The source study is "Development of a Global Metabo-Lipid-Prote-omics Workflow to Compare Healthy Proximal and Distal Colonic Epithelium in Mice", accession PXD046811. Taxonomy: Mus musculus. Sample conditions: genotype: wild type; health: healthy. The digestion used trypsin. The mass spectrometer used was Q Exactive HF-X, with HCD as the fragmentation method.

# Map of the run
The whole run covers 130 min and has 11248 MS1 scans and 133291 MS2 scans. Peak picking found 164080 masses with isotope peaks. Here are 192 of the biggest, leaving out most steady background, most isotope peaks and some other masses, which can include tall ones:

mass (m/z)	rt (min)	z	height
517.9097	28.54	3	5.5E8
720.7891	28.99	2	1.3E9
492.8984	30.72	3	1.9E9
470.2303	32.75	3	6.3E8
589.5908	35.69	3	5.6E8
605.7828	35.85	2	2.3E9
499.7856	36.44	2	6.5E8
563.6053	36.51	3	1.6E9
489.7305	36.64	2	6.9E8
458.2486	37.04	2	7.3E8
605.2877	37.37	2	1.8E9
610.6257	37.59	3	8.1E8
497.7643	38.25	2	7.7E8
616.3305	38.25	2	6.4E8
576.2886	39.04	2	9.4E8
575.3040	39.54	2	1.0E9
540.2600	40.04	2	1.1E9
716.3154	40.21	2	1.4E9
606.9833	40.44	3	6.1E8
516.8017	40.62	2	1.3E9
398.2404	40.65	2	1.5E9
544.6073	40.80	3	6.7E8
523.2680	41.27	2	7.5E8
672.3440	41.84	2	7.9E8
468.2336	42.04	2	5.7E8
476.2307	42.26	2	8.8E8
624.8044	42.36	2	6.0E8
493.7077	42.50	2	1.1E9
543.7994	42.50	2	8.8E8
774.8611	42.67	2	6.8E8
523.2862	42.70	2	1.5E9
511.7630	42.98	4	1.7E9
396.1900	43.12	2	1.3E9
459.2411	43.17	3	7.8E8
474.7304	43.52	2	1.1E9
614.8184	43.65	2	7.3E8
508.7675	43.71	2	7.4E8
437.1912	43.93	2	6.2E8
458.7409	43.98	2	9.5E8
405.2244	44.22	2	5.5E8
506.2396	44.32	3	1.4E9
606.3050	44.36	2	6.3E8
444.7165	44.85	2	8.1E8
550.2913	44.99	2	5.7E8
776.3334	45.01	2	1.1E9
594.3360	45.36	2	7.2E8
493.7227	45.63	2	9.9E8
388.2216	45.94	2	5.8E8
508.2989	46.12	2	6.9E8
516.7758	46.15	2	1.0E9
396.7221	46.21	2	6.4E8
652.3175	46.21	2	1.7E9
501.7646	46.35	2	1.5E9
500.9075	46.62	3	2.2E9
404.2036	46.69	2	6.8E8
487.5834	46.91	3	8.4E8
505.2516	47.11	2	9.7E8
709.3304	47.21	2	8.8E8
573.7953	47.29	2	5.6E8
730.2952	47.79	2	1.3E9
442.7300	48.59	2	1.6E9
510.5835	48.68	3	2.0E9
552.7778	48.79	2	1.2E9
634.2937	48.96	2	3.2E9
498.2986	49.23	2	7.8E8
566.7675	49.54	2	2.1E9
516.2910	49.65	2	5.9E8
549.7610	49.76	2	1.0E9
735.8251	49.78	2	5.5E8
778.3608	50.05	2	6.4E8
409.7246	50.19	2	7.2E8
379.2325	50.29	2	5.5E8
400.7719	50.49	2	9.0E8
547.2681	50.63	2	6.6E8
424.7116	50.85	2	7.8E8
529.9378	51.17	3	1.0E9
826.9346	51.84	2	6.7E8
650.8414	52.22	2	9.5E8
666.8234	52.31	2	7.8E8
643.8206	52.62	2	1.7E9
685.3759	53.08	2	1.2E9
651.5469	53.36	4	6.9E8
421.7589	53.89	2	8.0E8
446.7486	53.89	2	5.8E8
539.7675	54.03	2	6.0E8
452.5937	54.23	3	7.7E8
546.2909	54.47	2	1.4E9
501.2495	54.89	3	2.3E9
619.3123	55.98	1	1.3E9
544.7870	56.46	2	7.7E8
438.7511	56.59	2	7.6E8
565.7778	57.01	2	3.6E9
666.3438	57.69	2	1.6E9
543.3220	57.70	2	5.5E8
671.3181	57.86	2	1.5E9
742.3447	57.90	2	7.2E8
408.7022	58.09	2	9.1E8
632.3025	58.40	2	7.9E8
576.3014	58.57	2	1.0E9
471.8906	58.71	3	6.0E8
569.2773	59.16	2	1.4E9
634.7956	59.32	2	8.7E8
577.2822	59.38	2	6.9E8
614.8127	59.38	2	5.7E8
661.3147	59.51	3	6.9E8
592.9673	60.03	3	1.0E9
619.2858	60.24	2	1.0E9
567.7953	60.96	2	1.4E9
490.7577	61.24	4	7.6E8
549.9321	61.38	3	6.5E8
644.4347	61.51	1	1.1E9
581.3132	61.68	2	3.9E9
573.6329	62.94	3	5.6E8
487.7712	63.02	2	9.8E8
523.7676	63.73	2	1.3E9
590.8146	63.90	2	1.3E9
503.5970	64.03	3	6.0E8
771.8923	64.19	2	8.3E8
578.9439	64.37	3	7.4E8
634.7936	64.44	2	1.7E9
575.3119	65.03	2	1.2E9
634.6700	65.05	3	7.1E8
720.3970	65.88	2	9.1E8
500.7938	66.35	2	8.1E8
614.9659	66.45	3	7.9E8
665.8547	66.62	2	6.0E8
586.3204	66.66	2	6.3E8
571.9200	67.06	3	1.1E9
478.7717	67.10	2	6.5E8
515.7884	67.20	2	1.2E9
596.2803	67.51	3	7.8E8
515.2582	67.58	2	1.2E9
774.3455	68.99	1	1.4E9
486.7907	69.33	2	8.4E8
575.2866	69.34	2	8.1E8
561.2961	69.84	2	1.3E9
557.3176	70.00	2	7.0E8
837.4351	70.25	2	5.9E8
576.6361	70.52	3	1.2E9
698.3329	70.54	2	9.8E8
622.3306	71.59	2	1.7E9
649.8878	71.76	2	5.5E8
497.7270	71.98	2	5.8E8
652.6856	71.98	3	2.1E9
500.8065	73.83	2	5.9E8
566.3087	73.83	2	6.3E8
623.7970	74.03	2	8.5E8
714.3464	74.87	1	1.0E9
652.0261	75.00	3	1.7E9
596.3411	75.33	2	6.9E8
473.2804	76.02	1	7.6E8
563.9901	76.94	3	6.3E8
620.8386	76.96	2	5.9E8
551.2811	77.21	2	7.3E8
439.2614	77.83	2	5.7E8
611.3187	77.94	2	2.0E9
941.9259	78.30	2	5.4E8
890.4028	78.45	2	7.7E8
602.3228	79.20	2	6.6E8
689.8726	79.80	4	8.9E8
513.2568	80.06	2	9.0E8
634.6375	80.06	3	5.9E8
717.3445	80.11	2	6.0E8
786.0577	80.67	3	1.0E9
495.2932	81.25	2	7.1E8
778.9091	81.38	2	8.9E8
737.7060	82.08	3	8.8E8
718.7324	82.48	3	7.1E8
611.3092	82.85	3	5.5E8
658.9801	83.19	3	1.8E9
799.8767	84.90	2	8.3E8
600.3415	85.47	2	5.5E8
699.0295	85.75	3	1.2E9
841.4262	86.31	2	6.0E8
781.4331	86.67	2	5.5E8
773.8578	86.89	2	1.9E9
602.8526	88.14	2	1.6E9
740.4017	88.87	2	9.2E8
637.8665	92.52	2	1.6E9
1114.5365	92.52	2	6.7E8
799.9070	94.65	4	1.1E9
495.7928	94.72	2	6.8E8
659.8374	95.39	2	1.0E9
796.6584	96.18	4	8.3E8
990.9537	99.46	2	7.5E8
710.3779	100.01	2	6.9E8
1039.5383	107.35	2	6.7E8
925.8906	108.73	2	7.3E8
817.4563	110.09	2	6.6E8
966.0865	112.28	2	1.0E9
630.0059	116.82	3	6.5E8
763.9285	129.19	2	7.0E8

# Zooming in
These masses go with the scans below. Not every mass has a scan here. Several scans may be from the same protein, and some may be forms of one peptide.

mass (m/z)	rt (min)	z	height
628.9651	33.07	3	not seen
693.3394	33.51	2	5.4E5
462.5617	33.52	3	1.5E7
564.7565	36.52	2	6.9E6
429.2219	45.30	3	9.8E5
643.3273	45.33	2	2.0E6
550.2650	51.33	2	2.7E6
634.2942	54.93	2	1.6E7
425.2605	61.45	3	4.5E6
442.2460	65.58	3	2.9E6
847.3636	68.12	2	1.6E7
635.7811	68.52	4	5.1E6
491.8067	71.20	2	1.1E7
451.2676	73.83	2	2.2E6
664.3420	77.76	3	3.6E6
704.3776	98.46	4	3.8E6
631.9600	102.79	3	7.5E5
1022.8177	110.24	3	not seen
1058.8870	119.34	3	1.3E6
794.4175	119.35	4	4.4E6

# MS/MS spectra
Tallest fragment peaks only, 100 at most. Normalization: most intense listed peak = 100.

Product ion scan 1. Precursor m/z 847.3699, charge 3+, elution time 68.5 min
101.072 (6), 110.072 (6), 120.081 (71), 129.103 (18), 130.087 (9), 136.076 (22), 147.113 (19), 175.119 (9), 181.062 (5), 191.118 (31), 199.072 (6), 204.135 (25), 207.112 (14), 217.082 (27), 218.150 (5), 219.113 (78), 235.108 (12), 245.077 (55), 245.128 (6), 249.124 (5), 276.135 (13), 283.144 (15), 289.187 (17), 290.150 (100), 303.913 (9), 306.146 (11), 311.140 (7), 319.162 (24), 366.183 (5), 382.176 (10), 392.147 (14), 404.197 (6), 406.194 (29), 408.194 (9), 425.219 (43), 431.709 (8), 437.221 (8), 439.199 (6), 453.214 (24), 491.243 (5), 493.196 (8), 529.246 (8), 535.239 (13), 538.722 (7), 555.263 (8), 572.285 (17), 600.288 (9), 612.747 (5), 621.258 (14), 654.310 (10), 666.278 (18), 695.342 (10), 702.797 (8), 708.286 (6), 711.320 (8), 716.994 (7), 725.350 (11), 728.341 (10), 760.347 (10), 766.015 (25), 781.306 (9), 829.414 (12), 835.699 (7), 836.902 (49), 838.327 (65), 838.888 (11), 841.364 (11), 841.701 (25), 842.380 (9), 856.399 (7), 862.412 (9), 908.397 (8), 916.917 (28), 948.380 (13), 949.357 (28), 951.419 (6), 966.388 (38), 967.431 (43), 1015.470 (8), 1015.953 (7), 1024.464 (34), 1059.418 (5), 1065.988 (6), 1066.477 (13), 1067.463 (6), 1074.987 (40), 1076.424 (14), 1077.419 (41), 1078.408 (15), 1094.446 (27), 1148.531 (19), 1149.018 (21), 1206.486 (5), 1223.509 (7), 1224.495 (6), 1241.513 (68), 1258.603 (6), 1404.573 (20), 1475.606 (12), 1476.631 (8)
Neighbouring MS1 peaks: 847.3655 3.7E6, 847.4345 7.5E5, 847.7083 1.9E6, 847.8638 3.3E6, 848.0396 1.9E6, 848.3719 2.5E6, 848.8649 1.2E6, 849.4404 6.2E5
Sequence: DEFTNTC(cam)PADREIEHAYSDAAK (0.99)
Fragment assignments: 120.081 [immonium F], 245.077 [b(2)], 836.902 [y(15)^2+], 967.431 [y(17)^2+], 1074.987 [y(19)^2+], 1024.464 [y(18)^2+], 916.917 [y(16)^2+], 217.082 [a(2)], 766.015 [y(20)^3+], 841.701 [precursor-NH3^3+], 136.076 [immonium Y], 147.113 [y(1)], 1148.531 [y(20)^2+], 129.103 [y(1)-H2O], 289.187 [y(3)], 392.147 [b(3)], 1066.477 [y(19)-NH3^2+], 725.350 [y(7)], 841.364 [precursor-H2O^3+], 695.342 [y(12)^2+], 654.310 [y(6)], 130.087 [y(1)-NH3], 862.412 [y(8)], 431.709 [y(8)^2+], 493.196 [b(4)], 908.397 [b(15)^2+], 1015.470 [y(18)-H2O^2+], 716.994 [y(19)^3+], 1015.953 [y(18)-NH3^2+], 110.072 [immonium H], 708.286 [b(6)], 1065.988 [y(19)-H2O^2+], 218.150 [y(2)], 491.243 [y(5)]

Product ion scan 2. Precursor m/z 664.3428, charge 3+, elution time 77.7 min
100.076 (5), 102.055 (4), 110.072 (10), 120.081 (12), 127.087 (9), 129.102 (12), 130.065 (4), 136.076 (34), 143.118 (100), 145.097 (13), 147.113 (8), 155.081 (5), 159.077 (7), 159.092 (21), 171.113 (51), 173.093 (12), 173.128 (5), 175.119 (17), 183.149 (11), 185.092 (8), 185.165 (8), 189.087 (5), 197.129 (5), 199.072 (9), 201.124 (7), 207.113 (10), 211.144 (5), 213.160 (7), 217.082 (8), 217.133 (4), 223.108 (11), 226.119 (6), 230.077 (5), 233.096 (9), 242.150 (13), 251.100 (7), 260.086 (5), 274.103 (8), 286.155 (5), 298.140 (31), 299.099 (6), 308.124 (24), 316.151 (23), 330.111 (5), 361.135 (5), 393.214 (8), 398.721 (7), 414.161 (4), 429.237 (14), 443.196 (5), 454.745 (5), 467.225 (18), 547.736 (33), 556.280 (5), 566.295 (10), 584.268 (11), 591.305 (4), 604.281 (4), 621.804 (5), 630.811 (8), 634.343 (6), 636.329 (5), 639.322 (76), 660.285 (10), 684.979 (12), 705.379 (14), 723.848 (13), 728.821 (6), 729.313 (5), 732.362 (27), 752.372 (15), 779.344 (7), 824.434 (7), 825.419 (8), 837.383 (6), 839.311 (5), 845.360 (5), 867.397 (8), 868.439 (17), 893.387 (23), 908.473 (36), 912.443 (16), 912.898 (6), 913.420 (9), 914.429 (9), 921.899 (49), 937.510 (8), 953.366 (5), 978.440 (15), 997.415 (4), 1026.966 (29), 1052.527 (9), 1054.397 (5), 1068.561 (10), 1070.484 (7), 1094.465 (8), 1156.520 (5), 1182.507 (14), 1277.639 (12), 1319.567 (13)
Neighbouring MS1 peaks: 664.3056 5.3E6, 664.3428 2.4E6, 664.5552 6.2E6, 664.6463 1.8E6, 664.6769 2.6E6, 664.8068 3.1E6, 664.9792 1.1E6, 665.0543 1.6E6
Sequence: DTVIVWPQDNGLNHVQR (0.99)
Fragment assignments: 639.322 [y(11)^2+], 298.140 [b(3)-H2O], 732.362 [y(12)^2+], 316.151 [b(3)], 159.092 [immonium W], 175.119 [y(1)], 429.237 [b(4)], 723.848 [y(12)-NH3^2+], 1277.639 [y(11)], 110.072 [immonium H], 199.072 [b(2)-H2O], 1052.527 [y(9)], 630.811 [y(11)-NH3^2+], 217.082 [b(2)], 189.087 [a(2)], 636.329 [y(5)-NH3], 286.155 [y(2)-NH3]

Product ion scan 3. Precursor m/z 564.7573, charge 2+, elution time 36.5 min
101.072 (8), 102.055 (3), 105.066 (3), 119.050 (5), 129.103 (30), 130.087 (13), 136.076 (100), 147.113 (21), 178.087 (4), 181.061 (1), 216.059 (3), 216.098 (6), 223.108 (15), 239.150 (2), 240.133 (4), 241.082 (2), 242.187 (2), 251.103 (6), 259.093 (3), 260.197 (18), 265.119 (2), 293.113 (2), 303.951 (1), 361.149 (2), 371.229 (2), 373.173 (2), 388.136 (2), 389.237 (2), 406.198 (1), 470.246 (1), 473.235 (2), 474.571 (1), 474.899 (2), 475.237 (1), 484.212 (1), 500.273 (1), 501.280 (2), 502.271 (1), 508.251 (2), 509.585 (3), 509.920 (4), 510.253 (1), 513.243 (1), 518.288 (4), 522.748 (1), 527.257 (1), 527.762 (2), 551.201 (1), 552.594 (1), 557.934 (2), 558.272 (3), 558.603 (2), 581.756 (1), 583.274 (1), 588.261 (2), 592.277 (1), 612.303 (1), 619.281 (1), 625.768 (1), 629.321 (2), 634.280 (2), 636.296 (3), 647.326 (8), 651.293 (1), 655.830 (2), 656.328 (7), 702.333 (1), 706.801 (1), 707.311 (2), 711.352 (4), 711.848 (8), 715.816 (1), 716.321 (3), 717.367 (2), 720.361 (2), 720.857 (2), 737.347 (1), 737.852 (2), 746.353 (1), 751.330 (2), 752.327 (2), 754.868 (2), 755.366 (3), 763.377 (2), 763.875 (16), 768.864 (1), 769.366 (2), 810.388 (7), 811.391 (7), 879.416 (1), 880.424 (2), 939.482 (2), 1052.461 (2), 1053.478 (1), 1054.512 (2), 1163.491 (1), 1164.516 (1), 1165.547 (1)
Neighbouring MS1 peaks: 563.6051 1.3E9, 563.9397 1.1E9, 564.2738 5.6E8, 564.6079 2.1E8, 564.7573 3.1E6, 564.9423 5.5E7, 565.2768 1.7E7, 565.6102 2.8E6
Sequence: no confident match
Several fragments fit a peptide of similar m/z: YSQKEDKYEEEIK (3+, m/z 563.60): 147.113 [y(1)], 251.103 [b(2)], 260.197 [y(2)], 389.237 [y(3)], 636.296 [b(5)], 647.326 [y(5)], 751.330 [b(6)], 810.388 [y(6)], 879.416 [b(7)]

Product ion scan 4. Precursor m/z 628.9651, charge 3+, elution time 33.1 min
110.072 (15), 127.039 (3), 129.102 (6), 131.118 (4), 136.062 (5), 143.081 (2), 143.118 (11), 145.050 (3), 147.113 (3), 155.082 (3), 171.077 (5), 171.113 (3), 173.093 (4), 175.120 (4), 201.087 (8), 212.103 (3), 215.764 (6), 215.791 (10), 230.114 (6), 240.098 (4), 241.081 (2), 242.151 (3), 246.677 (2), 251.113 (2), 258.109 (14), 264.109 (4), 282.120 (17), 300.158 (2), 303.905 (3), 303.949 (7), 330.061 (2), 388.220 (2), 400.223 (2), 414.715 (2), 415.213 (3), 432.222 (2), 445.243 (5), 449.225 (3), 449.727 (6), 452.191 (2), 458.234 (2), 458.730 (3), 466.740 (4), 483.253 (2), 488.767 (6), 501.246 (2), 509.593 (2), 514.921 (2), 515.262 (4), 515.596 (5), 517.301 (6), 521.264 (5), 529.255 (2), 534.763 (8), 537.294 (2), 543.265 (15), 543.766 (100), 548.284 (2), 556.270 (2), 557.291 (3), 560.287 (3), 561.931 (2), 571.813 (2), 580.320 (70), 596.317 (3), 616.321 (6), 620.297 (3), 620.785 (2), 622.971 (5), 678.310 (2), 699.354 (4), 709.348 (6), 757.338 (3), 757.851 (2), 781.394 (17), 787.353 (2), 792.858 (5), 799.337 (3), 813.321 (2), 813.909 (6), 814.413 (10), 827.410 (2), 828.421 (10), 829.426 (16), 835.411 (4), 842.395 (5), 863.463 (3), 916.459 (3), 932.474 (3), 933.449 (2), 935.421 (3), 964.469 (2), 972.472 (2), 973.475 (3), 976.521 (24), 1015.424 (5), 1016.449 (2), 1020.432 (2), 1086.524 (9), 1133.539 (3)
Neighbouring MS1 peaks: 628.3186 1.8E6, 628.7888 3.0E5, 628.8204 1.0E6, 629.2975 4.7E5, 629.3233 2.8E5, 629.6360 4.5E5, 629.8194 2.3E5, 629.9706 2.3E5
Sequence: no confident match

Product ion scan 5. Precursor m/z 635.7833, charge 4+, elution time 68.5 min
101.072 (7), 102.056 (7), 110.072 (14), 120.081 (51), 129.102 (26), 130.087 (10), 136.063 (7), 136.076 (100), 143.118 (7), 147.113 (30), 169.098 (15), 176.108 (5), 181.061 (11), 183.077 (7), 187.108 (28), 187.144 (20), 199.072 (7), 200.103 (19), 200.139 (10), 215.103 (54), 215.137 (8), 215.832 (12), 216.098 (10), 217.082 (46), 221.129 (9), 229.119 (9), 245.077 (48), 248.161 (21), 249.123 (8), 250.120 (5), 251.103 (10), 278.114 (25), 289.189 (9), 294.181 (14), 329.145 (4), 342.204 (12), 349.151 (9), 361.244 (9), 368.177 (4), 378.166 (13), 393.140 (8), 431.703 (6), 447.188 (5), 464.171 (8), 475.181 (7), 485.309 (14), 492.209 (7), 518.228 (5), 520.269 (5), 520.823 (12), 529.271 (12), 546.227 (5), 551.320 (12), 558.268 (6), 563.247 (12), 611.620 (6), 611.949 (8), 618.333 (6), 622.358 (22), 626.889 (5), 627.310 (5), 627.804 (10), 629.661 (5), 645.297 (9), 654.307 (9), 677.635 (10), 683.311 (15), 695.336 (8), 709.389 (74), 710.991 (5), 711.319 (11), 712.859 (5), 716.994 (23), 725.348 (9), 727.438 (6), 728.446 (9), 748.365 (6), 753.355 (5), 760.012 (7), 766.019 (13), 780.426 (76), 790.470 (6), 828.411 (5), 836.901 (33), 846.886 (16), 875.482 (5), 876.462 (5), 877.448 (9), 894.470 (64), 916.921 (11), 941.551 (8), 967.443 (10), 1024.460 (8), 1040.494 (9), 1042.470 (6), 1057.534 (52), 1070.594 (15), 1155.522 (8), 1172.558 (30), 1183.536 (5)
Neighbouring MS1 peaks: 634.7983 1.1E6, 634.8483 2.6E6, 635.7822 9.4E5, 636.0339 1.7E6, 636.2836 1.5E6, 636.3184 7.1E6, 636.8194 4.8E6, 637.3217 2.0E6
Same neutral mass as scan 1, at another charge and at about the same time. The peaks in common include scan 1's y(8)^2+, y(12)^2+, y(15)^2+, y(16)^2+, y(17)^2+, y(18)^2+, y(19)^3+ and y(20)^3+.
Sequence: DEFTNTC(cam)PADREIEHAYSDAAK (0.99)
Fragment assignments: 136.076 [immonium Y], 120.081 [immonium F], 245.077 [b(2)], 217.082 [a(2)], 836.901 [y(15)^2+], 147.113 [y(1)], 129.102 [y(1)-H2O], 716.994 [y(19)^3+], 683.311 [y(18)^3+], 110.072 [immonium H], 378.166 [EFT internal], 766.019 [y(20)^3+], 916.921 [y(16)^2+], 130.087 [y(1)-NH3], 200.139 [y(2)-H2O], 967.443 [y(17)^2+], 725.348 [y(7)], 289.189 [y(3)], 645.297 [y(17)^3+], 654.307 [y(6)], 1024.460 [y(18)^2+], 695.336 [y(12)^2+], 611.949 [y(16)^3+ isotope], 102.056 [immonium E], 475.181 [b(4)-H2O], 492.209 [EFTN internal], 558.268 [y(15)^3+], 431.703 [y(8)^2+], 611.620 [y(16)^3+]

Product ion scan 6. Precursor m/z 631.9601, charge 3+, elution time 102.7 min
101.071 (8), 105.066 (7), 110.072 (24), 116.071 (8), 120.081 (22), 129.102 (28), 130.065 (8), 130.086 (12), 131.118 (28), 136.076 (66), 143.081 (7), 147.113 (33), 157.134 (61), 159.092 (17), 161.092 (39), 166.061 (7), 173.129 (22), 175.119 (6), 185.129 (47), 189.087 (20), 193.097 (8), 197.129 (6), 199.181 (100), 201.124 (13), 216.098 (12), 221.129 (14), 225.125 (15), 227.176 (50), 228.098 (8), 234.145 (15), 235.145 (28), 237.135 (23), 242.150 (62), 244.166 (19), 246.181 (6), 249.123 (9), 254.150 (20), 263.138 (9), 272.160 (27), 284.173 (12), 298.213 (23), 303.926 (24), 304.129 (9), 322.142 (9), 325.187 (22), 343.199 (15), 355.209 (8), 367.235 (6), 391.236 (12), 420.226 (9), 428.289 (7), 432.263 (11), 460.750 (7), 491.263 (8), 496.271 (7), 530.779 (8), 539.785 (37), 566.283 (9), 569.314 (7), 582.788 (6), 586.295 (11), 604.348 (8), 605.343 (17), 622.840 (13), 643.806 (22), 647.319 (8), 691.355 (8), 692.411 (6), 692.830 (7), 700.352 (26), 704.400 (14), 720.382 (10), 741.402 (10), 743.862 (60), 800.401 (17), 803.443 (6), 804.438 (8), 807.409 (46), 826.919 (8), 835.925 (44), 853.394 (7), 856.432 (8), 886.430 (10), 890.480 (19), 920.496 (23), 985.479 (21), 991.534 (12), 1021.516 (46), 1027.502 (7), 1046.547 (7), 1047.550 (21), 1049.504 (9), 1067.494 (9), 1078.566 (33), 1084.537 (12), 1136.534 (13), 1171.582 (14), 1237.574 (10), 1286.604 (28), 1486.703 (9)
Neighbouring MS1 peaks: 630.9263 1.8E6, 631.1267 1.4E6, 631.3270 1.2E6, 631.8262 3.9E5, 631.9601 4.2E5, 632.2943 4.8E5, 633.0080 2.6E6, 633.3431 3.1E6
Sequence: TSGYTFTSYWMHWVK (0.99)
Fragment assignments: 136.076 [immonium Y], 161.092 [a(2)], 147.113 [y(1)], 129.102 [y(1)-H2O], 700.352 [y(5)], 110.072 [immonium H], 120.081 [immonium F], 189.087 [b(2)], 159.092 [immonium W], 1136.534 [y(8)], 130.086 [y(1)-NH3], 432.263 [y(3)], 886.430 [y(6)], 1237.574 [y(9)], 1049.504 [y(7)], 228.098 [b(3)-H2O], 569.314 [y(4)], 853.394 [y(13)^2+], 692.830 [y(10)^2+], 246.181 [y(2)]

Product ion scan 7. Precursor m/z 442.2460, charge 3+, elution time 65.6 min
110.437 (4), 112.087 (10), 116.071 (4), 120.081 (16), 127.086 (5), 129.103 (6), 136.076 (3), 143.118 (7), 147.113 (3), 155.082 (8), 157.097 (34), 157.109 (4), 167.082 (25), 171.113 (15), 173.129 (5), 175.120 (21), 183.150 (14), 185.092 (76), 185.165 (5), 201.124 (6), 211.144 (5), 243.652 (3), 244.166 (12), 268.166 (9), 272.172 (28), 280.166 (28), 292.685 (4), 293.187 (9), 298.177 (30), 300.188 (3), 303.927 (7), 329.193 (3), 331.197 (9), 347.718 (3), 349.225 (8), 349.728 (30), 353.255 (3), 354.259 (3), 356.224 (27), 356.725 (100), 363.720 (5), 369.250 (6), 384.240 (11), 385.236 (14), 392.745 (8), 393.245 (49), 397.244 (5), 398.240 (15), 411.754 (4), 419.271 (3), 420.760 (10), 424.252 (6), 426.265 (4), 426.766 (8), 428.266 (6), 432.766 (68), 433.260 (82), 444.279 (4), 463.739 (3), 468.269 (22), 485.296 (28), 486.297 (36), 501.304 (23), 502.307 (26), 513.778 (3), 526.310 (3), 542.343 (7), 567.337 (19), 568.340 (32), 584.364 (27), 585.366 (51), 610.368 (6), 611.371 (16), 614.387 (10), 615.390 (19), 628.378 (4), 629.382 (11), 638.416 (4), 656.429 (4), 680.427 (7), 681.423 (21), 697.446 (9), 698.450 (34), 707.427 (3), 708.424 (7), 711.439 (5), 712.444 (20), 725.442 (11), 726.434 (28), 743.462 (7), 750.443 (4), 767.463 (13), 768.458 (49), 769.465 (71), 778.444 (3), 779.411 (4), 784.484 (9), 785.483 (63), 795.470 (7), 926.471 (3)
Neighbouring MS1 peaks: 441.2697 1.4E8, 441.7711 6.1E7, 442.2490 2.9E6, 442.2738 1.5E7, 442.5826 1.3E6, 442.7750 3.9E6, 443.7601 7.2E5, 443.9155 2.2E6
Sequence: no confident match

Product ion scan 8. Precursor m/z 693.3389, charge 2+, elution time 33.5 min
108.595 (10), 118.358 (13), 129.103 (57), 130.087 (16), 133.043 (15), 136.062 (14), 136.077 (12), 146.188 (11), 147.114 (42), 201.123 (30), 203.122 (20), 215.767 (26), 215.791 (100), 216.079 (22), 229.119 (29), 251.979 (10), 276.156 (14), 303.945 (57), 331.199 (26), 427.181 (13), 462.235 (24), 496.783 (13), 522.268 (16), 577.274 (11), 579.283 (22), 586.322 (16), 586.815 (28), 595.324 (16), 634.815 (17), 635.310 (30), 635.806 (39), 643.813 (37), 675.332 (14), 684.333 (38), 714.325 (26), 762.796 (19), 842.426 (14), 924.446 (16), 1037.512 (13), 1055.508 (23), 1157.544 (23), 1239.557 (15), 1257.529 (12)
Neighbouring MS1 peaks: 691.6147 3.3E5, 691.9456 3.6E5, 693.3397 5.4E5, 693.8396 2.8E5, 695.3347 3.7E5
Sequence: VEDTVKHDWEK (0.99)
Fragment assignments: 129.103 [y(1)-H2O], 147.114 [y(1)], 684.333 [precursor-H2O^2+], 643.813 [y(10)^2+], 201.123 [a(2)], 229.119 [b(2)], 714.325 [y(5)], 462.235 [y(3)], 1157.544 [y(9)], 579.283 [y(9)^2+], 924.446 [b(8)], 130.087 [y(1)-NH3], 1239.557 [b(10)], 842.426 [y(6)], 276.156 [y(2)], 427.181 [b(4)-H2O]

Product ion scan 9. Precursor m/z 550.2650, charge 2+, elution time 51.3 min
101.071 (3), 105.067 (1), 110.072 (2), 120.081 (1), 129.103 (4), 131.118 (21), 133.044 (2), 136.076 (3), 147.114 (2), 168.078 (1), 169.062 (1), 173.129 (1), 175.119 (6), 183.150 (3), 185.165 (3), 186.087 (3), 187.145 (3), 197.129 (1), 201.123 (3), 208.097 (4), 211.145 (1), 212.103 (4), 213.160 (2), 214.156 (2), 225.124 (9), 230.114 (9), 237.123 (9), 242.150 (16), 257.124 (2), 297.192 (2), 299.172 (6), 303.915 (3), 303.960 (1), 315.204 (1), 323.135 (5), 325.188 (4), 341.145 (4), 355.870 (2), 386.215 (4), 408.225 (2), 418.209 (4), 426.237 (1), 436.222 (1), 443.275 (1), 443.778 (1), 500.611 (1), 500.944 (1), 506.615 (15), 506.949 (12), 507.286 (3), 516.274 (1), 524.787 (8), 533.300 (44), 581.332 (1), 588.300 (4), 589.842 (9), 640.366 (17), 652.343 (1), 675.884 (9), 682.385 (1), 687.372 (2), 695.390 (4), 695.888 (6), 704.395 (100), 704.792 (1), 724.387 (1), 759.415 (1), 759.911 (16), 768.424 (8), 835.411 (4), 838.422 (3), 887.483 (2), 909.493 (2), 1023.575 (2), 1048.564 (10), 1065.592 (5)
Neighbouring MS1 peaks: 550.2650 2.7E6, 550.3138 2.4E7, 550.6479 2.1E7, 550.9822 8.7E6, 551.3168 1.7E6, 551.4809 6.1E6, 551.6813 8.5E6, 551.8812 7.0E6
Sequence: TYPNC(cam)FVAK (0.85)
Fragment assignments: 237.123 [a(2)], 835.411 [y(7)], 129.103 [y(1)-H2O], 418.209 [y(7)^2+], 201.123 [y(2)-NH3], 136.076 [immonium Y], 147.114 [y(1)], 133.044 [immonium C(cam)], 120.081 [immonium F]

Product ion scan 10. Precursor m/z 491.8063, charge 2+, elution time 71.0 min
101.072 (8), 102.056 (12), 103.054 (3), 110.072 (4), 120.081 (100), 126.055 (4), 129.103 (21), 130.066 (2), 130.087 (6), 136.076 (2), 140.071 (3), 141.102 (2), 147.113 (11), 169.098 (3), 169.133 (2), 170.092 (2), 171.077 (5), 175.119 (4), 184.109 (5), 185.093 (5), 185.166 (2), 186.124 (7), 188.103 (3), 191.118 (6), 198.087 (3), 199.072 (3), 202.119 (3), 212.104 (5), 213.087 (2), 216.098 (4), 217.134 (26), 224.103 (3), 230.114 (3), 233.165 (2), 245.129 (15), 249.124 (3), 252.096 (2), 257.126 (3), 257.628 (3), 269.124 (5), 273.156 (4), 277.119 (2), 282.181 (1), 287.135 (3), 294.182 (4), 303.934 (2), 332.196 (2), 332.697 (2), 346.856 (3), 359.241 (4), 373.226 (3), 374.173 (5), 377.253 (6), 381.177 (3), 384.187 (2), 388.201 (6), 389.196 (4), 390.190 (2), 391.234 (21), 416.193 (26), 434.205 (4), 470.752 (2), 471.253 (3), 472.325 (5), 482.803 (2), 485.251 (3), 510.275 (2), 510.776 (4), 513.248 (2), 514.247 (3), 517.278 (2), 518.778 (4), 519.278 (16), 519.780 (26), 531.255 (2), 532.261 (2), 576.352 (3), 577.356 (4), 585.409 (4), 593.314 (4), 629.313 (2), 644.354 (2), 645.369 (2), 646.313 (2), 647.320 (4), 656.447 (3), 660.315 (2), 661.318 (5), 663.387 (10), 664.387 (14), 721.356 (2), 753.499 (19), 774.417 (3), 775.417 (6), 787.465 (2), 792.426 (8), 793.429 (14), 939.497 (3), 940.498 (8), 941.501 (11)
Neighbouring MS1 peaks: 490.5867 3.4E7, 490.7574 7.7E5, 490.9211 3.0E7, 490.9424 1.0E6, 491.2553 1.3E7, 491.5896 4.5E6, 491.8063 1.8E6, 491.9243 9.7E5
Sequence: QTPALIAIR (0.90)
Fragment assignments: 753.499 [y(7)], 101.072 [a(1)], 377.253 [y(7)^2+], 212.104 [b(2)-H2O], 472.325 [y(4)], 585.409 [y(5)], 359.241 [y(3)], 175.119 [y(1)], 656.447 [y(6)], 202.119 [a(2)], 230.114 [b(2)], 381.177 [b(4)-NH3], 482.803 [precursor-H2O^2+], 213.087 [b(2)-NH3]
Another precursor seems to contribute: QSAFPFESGKPFK (3+, m/z 490.59): 147.113 [y(1)], 216.098 [b(2)], 287.135 [b(3)], 294.182 [y(2)], 391.234 [y(3)], 434.205 [b(4)], 531.255 [b(5)], 576.352 [y(5)], 663.387 [y(6)], 792.426 [y(7)], 939.497 [y(8)]

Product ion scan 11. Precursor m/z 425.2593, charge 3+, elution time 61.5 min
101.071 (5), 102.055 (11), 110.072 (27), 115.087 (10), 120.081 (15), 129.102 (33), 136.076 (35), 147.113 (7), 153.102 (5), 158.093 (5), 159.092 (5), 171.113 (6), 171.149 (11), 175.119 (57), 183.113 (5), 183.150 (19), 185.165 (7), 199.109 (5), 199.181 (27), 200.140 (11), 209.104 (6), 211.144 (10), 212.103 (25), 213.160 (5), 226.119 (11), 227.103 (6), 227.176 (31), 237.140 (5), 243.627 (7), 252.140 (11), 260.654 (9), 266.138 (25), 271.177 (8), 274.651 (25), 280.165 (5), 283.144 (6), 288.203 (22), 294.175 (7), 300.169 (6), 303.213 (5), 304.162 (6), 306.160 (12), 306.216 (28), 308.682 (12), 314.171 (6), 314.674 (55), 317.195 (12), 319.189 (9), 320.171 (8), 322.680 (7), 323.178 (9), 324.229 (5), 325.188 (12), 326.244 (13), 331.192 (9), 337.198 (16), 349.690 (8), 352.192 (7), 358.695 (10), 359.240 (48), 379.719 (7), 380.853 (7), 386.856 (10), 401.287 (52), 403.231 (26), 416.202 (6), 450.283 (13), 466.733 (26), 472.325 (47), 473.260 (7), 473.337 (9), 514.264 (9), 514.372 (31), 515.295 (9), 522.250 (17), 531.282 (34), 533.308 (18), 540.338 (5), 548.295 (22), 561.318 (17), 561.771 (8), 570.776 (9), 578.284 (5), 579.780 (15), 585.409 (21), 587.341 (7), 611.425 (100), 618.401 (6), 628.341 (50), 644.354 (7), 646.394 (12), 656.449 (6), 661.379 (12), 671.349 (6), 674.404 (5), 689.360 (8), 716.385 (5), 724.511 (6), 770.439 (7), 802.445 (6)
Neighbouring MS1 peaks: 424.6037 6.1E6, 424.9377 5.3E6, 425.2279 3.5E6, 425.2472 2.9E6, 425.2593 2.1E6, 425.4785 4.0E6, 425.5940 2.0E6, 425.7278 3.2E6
Compared with scan 10, the neutral mass is about 291.16 Da heavier. Recurring here: that scan's y(1), y(3), y(4), y(5) and y(6).
Sequence: YKQTPALIAIR (0.99)
Fragment assignments: 175.119 [y(1)], 359.240 [y(3)], 472.325 [y(4)], 136.076 [immonium Y], 288.203 [y(2)], 585.409 [y(5)], 689.360 [b(6)], 271.177 [y(2)-NH3], 656.449 [y(6)], 802.445 [b(7)], 671.349 [b(6)-H2O], 158.093 [y(1)-NH3], 101.071 [immonium Q]
Another precursor seems to contribute: KAHPNLPILIR (3+, m/z 424.60): 200.140 [b(2)], 337.198 [b(3)], 401.287 [y(3)], 514.372 [y(4)], 548.295 [b(5)], 611.425 [y(5)], 661.379 [b(6)], 724.511 [y(6)]

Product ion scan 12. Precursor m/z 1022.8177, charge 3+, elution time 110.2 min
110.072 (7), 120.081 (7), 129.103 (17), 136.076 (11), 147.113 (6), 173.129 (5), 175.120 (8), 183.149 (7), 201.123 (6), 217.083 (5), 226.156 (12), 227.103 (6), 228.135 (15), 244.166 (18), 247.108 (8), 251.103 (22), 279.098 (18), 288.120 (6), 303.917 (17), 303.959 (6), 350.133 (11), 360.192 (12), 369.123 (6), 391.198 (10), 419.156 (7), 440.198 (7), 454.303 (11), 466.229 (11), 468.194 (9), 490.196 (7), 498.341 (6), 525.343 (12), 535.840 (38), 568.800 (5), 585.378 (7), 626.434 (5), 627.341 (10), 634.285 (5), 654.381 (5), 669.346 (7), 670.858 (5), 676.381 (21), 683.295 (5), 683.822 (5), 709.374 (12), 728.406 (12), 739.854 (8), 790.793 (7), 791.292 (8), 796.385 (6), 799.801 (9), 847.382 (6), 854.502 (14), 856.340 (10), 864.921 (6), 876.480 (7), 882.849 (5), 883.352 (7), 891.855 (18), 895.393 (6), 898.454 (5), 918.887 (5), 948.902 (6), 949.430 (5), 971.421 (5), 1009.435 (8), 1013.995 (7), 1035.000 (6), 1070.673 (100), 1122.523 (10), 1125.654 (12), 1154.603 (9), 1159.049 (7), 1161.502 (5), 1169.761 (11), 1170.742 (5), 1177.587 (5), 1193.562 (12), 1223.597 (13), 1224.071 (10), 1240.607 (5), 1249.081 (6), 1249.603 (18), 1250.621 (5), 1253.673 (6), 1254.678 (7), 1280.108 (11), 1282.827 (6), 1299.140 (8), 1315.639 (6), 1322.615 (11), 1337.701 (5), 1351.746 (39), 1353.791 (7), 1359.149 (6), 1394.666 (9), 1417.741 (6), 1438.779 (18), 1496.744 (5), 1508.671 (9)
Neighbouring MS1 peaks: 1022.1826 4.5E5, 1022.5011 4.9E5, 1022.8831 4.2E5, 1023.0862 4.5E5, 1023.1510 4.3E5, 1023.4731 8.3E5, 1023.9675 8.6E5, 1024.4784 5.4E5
Sequence: DYASALETFAEGQKLDSTDTNFDTWIK (0.90)
Fragment assignments: 251.103 [a(2)], 279.098 [b(2)], 129.103 [y(1)-H2O], 1223.597 [y(21)^2+], 136.076 [immonium Y], 350.133 [b(3)], 1280.108 [y(22)^2+], 1122.523 [y(9)-NH3], 1394.666 [y(25)^2+], 1159.049 [y(20)^2+], 419.156 [b(4)-H2O], 490.196 [b(5)-H2O], 120.081 [immonium F], 1035.000 [y(18)^2+], 147.113 [y(1)], 1359.149 [y(24)^2+], 1315.639 [y(23)^2+], 1240.607 [y(10)]
Another precursor seems to contribute: VQYFWEALNNFTNEDR (2+, m/z 1023.47): 175.120 [y(1)], 228.135 [b(2)], 391.198 [b(3)], 895.393 [y(7)], 1009.435 [y(8)], 1193.562 [y(10)], 1508.671 [y(12)]

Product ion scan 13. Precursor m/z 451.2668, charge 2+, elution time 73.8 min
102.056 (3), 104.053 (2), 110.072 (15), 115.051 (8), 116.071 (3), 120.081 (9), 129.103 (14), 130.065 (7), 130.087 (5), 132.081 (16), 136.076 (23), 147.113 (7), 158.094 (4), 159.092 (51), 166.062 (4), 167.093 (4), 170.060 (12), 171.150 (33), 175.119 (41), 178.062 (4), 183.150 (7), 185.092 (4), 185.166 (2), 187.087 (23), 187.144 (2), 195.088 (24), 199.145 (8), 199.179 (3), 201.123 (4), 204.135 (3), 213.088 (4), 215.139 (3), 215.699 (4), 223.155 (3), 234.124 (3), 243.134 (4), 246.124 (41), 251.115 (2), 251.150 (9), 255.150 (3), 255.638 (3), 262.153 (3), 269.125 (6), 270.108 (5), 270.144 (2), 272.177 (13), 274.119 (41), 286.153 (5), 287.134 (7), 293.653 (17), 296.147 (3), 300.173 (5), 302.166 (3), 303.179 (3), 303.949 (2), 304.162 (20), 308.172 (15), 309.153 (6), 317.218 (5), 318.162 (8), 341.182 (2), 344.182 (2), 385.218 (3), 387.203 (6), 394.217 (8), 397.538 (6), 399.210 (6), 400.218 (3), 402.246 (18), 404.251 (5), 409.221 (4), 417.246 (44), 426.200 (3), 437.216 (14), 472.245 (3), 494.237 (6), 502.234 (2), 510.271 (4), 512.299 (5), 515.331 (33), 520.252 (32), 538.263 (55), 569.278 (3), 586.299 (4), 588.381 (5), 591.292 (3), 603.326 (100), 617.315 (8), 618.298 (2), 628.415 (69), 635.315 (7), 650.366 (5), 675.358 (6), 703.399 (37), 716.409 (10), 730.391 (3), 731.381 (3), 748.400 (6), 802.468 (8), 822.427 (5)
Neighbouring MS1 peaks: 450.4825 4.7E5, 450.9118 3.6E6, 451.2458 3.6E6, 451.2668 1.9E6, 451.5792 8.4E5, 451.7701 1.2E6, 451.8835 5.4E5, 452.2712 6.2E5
Sequence: SWLIVQR (0.95)
Fragment assignments: 628.415 [y(5)], 159.092 [immonium W], 246.124 [a(2)], 274.119 [b(2)], 175.119 [y(1)], 515.331 [y(4)], 402.246 [y(3)], 387.203 [b(3)], 286.153 [y(2)-NH3], 158.094 [y(1)-NH3], 303.179 [y(2)], 385.218 [y(3)-NH3]
Another precursor seems to contribute: GHLETPIWIER (3+, m/z 450.91): 195.088 [b(2)], 304.162 [y(2)], 308.172 [b(3)], 417.246 [y(3)], 437.216 [b(4)], 538.263 [b(5)], 603.326 [y(4)], 635.315 [b(6)], 716.409 [y(5)], 748.400 [b(7)]

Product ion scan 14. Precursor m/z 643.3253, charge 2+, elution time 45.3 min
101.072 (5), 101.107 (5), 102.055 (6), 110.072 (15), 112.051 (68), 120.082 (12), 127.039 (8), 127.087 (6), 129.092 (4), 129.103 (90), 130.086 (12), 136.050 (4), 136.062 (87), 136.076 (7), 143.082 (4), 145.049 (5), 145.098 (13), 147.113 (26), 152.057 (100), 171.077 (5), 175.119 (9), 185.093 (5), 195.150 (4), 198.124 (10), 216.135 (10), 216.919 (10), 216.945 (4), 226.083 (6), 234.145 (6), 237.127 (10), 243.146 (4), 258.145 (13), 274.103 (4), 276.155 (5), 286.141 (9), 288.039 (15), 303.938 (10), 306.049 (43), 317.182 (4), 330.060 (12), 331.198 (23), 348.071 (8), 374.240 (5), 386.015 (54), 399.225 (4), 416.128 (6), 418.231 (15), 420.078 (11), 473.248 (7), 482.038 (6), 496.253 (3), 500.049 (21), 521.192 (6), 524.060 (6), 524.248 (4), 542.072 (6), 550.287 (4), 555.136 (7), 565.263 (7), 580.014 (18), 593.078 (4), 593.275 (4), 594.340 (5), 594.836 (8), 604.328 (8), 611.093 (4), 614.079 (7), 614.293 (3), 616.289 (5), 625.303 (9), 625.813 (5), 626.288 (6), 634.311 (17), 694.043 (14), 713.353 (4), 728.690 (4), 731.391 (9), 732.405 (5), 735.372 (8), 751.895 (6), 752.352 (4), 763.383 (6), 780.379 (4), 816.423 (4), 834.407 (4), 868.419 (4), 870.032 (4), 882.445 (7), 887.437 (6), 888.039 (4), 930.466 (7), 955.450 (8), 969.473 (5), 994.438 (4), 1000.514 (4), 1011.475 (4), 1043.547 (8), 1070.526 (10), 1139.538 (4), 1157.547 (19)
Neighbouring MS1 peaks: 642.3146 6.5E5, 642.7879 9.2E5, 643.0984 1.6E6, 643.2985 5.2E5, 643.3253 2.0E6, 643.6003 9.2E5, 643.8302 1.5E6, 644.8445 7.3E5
Sequence: KSTSFMSVSPSK (0.99)
Fragment assignments: 129.103 [y(1)-H2O], 147.113 [y(1)], 331.198 [y(3)], 1157.547 [y(11)], 418.231 [y(4)], 120.082 [immonium F], 130.086 [y(1)-NH3], 216.135 [b(2)], 198.124 [b(2)-H2O], 1070.526 [y(10)], 604.328 [y(6)], 955.450 [b(9)], 735.372 [y(7)], 882.445 [y(8)], 234.145 [y(2)], 101.107 [a(1)], 969.473 [y(9)], 1139.538 [b(11)], 868.419 [b(8)], 317.182 [b(3)]

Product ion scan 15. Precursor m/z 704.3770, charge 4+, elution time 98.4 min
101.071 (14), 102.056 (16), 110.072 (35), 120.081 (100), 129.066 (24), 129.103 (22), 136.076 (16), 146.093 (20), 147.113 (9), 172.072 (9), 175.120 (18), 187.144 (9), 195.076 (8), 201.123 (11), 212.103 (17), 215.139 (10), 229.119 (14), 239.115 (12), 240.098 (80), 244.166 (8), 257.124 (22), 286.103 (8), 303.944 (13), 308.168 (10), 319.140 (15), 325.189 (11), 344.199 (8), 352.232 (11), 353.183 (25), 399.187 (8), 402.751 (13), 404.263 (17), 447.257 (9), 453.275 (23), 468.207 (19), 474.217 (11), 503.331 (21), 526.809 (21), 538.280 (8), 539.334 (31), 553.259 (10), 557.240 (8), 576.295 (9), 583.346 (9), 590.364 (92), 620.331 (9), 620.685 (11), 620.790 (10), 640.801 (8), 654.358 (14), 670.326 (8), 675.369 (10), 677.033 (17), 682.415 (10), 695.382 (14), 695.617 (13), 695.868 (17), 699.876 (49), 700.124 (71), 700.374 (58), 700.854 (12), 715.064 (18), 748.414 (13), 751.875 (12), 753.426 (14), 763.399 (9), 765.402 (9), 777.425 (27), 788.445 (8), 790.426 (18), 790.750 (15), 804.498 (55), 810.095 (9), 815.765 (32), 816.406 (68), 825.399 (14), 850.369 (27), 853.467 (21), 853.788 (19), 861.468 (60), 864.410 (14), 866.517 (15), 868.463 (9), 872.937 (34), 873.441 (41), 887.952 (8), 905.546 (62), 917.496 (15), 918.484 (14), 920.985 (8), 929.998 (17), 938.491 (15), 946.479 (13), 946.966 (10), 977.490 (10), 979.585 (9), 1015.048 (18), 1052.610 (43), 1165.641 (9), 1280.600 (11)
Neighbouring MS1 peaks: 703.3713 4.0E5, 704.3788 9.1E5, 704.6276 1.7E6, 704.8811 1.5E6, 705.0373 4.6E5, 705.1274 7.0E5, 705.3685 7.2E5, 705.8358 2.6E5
Sequence: QQLDSTIGIHPVC(cam)AEIFTTLSVTKR (0.99)
Fragment assignments: 120.081 [immonium F], 590.364 [y(5)], 240.098 [b(2)-NH3], 700.124 [precursor-NH3^4+], 816.406 [b(15)-H2O^2+], 905.546 [y(8)], 861.468 [y(15)^2+], 700.374 [precursor-NH3^4+ isotope], 804.498 [y(7)], 699.876 [precursor-H2O^4+], 1052.610 [y(9)], 873.441 [b(16)-NH3^2+], 110.072 [immonium H], 872.937 [b(16)-H2O^2+], 815.765 [y(22)^3+], 777.425 [y(21)^3+], 353.183 [b(3)-NH3], 453.275 [y(8)^2+], 257.124 [b(2)], 526.809 [y(9)^2+], 503.331 [y(4)], 853.467 [y(23)^3+], 468.207 [b(4)-NH3], 1015.048 [y(18)^2+], 175.120 [y(1)], 404.263 [y(3)], 677.033 [y(18)^3+], 929.998 [y(16)^2+], 102.056 [immonium E], 938.491 [b(9)-H2O], 229.119 [LD internal], 101.071 [a(1)], 825.399 [b(15)^2+], 946.479 [b(17)-H2O^2+], 402.751 [y(7)^2+], 748.414 [y(20)^3+], 751.875 [b(14)-H2O^2+], 239.115 [b(2)-H2O], 352.232 [y(6)^2+], 201.123 [LS internal], 946.966 [b(17)-NH3^2+], 215.139 [TI internal], 1165.641 [y(21)^2+], 187.144 [TI-CO internal], 763.399 [y(13)^2+], 620.331 [y(16)^3+], 583.346 [y(10)^2+], 557.240 [PVC(cam)AE internal], 670.326 [PVC(cam)AEI internal], 920.985 [y(16)-H2O^2+], 538.280 [b(10)-H2O^2+]
Another precursor seems to contribute: TRYEDANPWLLVDPVAPR (3+, m/z 704.70): 539.334 [y(5)], 654.358 [y(6)], 753.426 [y(7)], 850.369 [b(7)], 866.517 [y(8)]

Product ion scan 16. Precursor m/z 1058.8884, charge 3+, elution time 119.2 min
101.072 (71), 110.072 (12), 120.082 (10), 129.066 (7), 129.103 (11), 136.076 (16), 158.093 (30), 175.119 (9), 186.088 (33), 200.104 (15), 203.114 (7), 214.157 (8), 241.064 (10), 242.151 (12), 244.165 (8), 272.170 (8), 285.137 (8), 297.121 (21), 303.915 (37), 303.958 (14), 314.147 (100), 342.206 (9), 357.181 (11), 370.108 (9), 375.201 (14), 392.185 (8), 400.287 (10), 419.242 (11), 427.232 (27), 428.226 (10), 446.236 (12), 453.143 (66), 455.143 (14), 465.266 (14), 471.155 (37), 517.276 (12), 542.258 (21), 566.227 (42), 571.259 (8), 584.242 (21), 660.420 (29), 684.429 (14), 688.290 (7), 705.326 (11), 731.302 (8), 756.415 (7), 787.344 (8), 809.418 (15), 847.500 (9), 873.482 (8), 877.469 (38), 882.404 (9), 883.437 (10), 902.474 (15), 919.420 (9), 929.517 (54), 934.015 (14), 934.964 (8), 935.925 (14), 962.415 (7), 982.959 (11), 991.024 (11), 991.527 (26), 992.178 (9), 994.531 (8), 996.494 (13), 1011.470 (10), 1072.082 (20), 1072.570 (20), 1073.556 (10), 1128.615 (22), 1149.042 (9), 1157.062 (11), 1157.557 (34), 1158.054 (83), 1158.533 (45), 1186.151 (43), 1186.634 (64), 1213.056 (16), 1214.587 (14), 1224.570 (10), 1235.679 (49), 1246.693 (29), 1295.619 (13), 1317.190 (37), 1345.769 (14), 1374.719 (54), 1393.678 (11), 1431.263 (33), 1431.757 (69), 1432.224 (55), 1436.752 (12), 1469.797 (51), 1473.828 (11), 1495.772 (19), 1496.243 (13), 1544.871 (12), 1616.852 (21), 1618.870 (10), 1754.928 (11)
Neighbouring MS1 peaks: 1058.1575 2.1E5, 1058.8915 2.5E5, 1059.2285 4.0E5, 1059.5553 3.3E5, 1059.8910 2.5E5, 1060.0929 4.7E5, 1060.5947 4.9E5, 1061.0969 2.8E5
Sequence: NAQLDYVDLYIIHFPMALQPGDKLFPR (0.99)
Fragment assignments: 314.147 [b(3)], 101.072 [immonium Q], 1431.757 [y(24)^2+ isotope], 929.517 [y(8)], 1374.719 [y(23)^2+], 1469.797 [y(13)], 1235.679 [y(21)^2+], 1186.151 [y(20)^2+], 877.469 [y(15)^2+], 1317.190 [y(22)^2+], 186.088 [b(2)], 1431.263 [y(24)^2+], 158.093 [a(2)], 660.420 [y(5)], 427.232 [b(4)], 1128.615 [y(19)^2+], 297.121 [b(3)-NH3], 1616.852 [y(14)], 542.258 [b(5)], 1072.082 [y(18)^2+], 136.076 [immonium Y], 465.266 [y(8)^2+], 934.015 [y(16)^2+], 110.072 [immonium H], 419.242 [y(3)], 705.326 [b(6)], 357.181 [QLD internal], 120.082 [immonium F], 175.119 [y(1)], 919.420 [b(8)], 272.170 [y(2)], 392.185 [LDY internal], 688.290 [b(6)-NH3]

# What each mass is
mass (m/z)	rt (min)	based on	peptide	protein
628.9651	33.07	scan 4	unlabelled	-
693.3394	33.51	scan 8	VEDTVKHDWEK	Txnrd1
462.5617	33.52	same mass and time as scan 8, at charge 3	VEDTVKHDWEK	Txnrd1
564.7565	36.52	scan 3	unlabelled	-
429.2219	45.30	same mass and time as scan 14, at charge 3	KSTSFMSVSPSK	Deptor
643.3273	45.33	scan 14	KSTSFMSVSPSK	Deptor
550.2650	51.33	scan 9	TYPNC(cam)FVAK	Deptor
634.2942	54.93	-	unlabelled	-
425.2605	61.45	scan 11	YKQTPALIAIR	Akr1c14
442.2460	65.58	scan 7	unlabelled	-
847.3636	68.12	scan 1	DEFTNTC(cam)PADREIEHAYSDAAK	Clic6
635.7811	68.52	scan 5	DEFTNTC(cam)PADREIEHAYSDAAK	Clic6
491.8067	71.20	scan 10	QTPALIAIR	Akr1c14
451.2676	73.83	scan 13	SWLIVQR	Aoc1
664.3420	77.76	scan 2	DTVIVWPQDNGLNHVQR	Aoc1
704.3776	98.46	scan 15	QQLDSTIGIHPVC(cam)AEIFTTLSVTKR	Txnrd1
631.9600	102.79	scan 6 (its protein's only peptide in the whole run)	TSGYTFTSYWMHWVK	Ighv1-5 (rests on one peptide)
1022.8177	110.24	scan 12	DYASALETFAEGQKLDSTDTNFDTWIK	Sugt1
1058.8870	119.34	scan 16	NAQLDYVDLYIIHFPMALQPGDKLFPR	Akr1c14
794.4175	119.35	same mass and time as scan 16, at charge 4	NAQLDYVDLYIIHFPMALQPGDKLFPR	Akr1c14

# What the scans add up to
- Scans 2 and 13: 2 peptides of Diamine oxidase [copper-containing] (Aoc1, Q8JZQ5). These scans cover residues 199-205 and 712-728 of its 751 residues.
- Scans 8 and 15: 2 peptides of Thioredoxin reductase 1, cytoplasmic (Txnrd1, Q9JMH6). These scans cover residues 204-214 and 577-601 of its 613 residues.
- Scans 9 and 14: 2 peptides of DEP domain-containing mTOR-interacting protein (Deptor, Q570Y9). These scans cover residues 59-67 and 257-268 of its 409 residues.
- Scans 10, 11 and 16: 3 peptides of 3-alpha-hydroxysteroid dehydrogenase type 1 (Akr1c14, Q91WT7). These scans cover residues 105-131 and 248-258 of its 323 residues.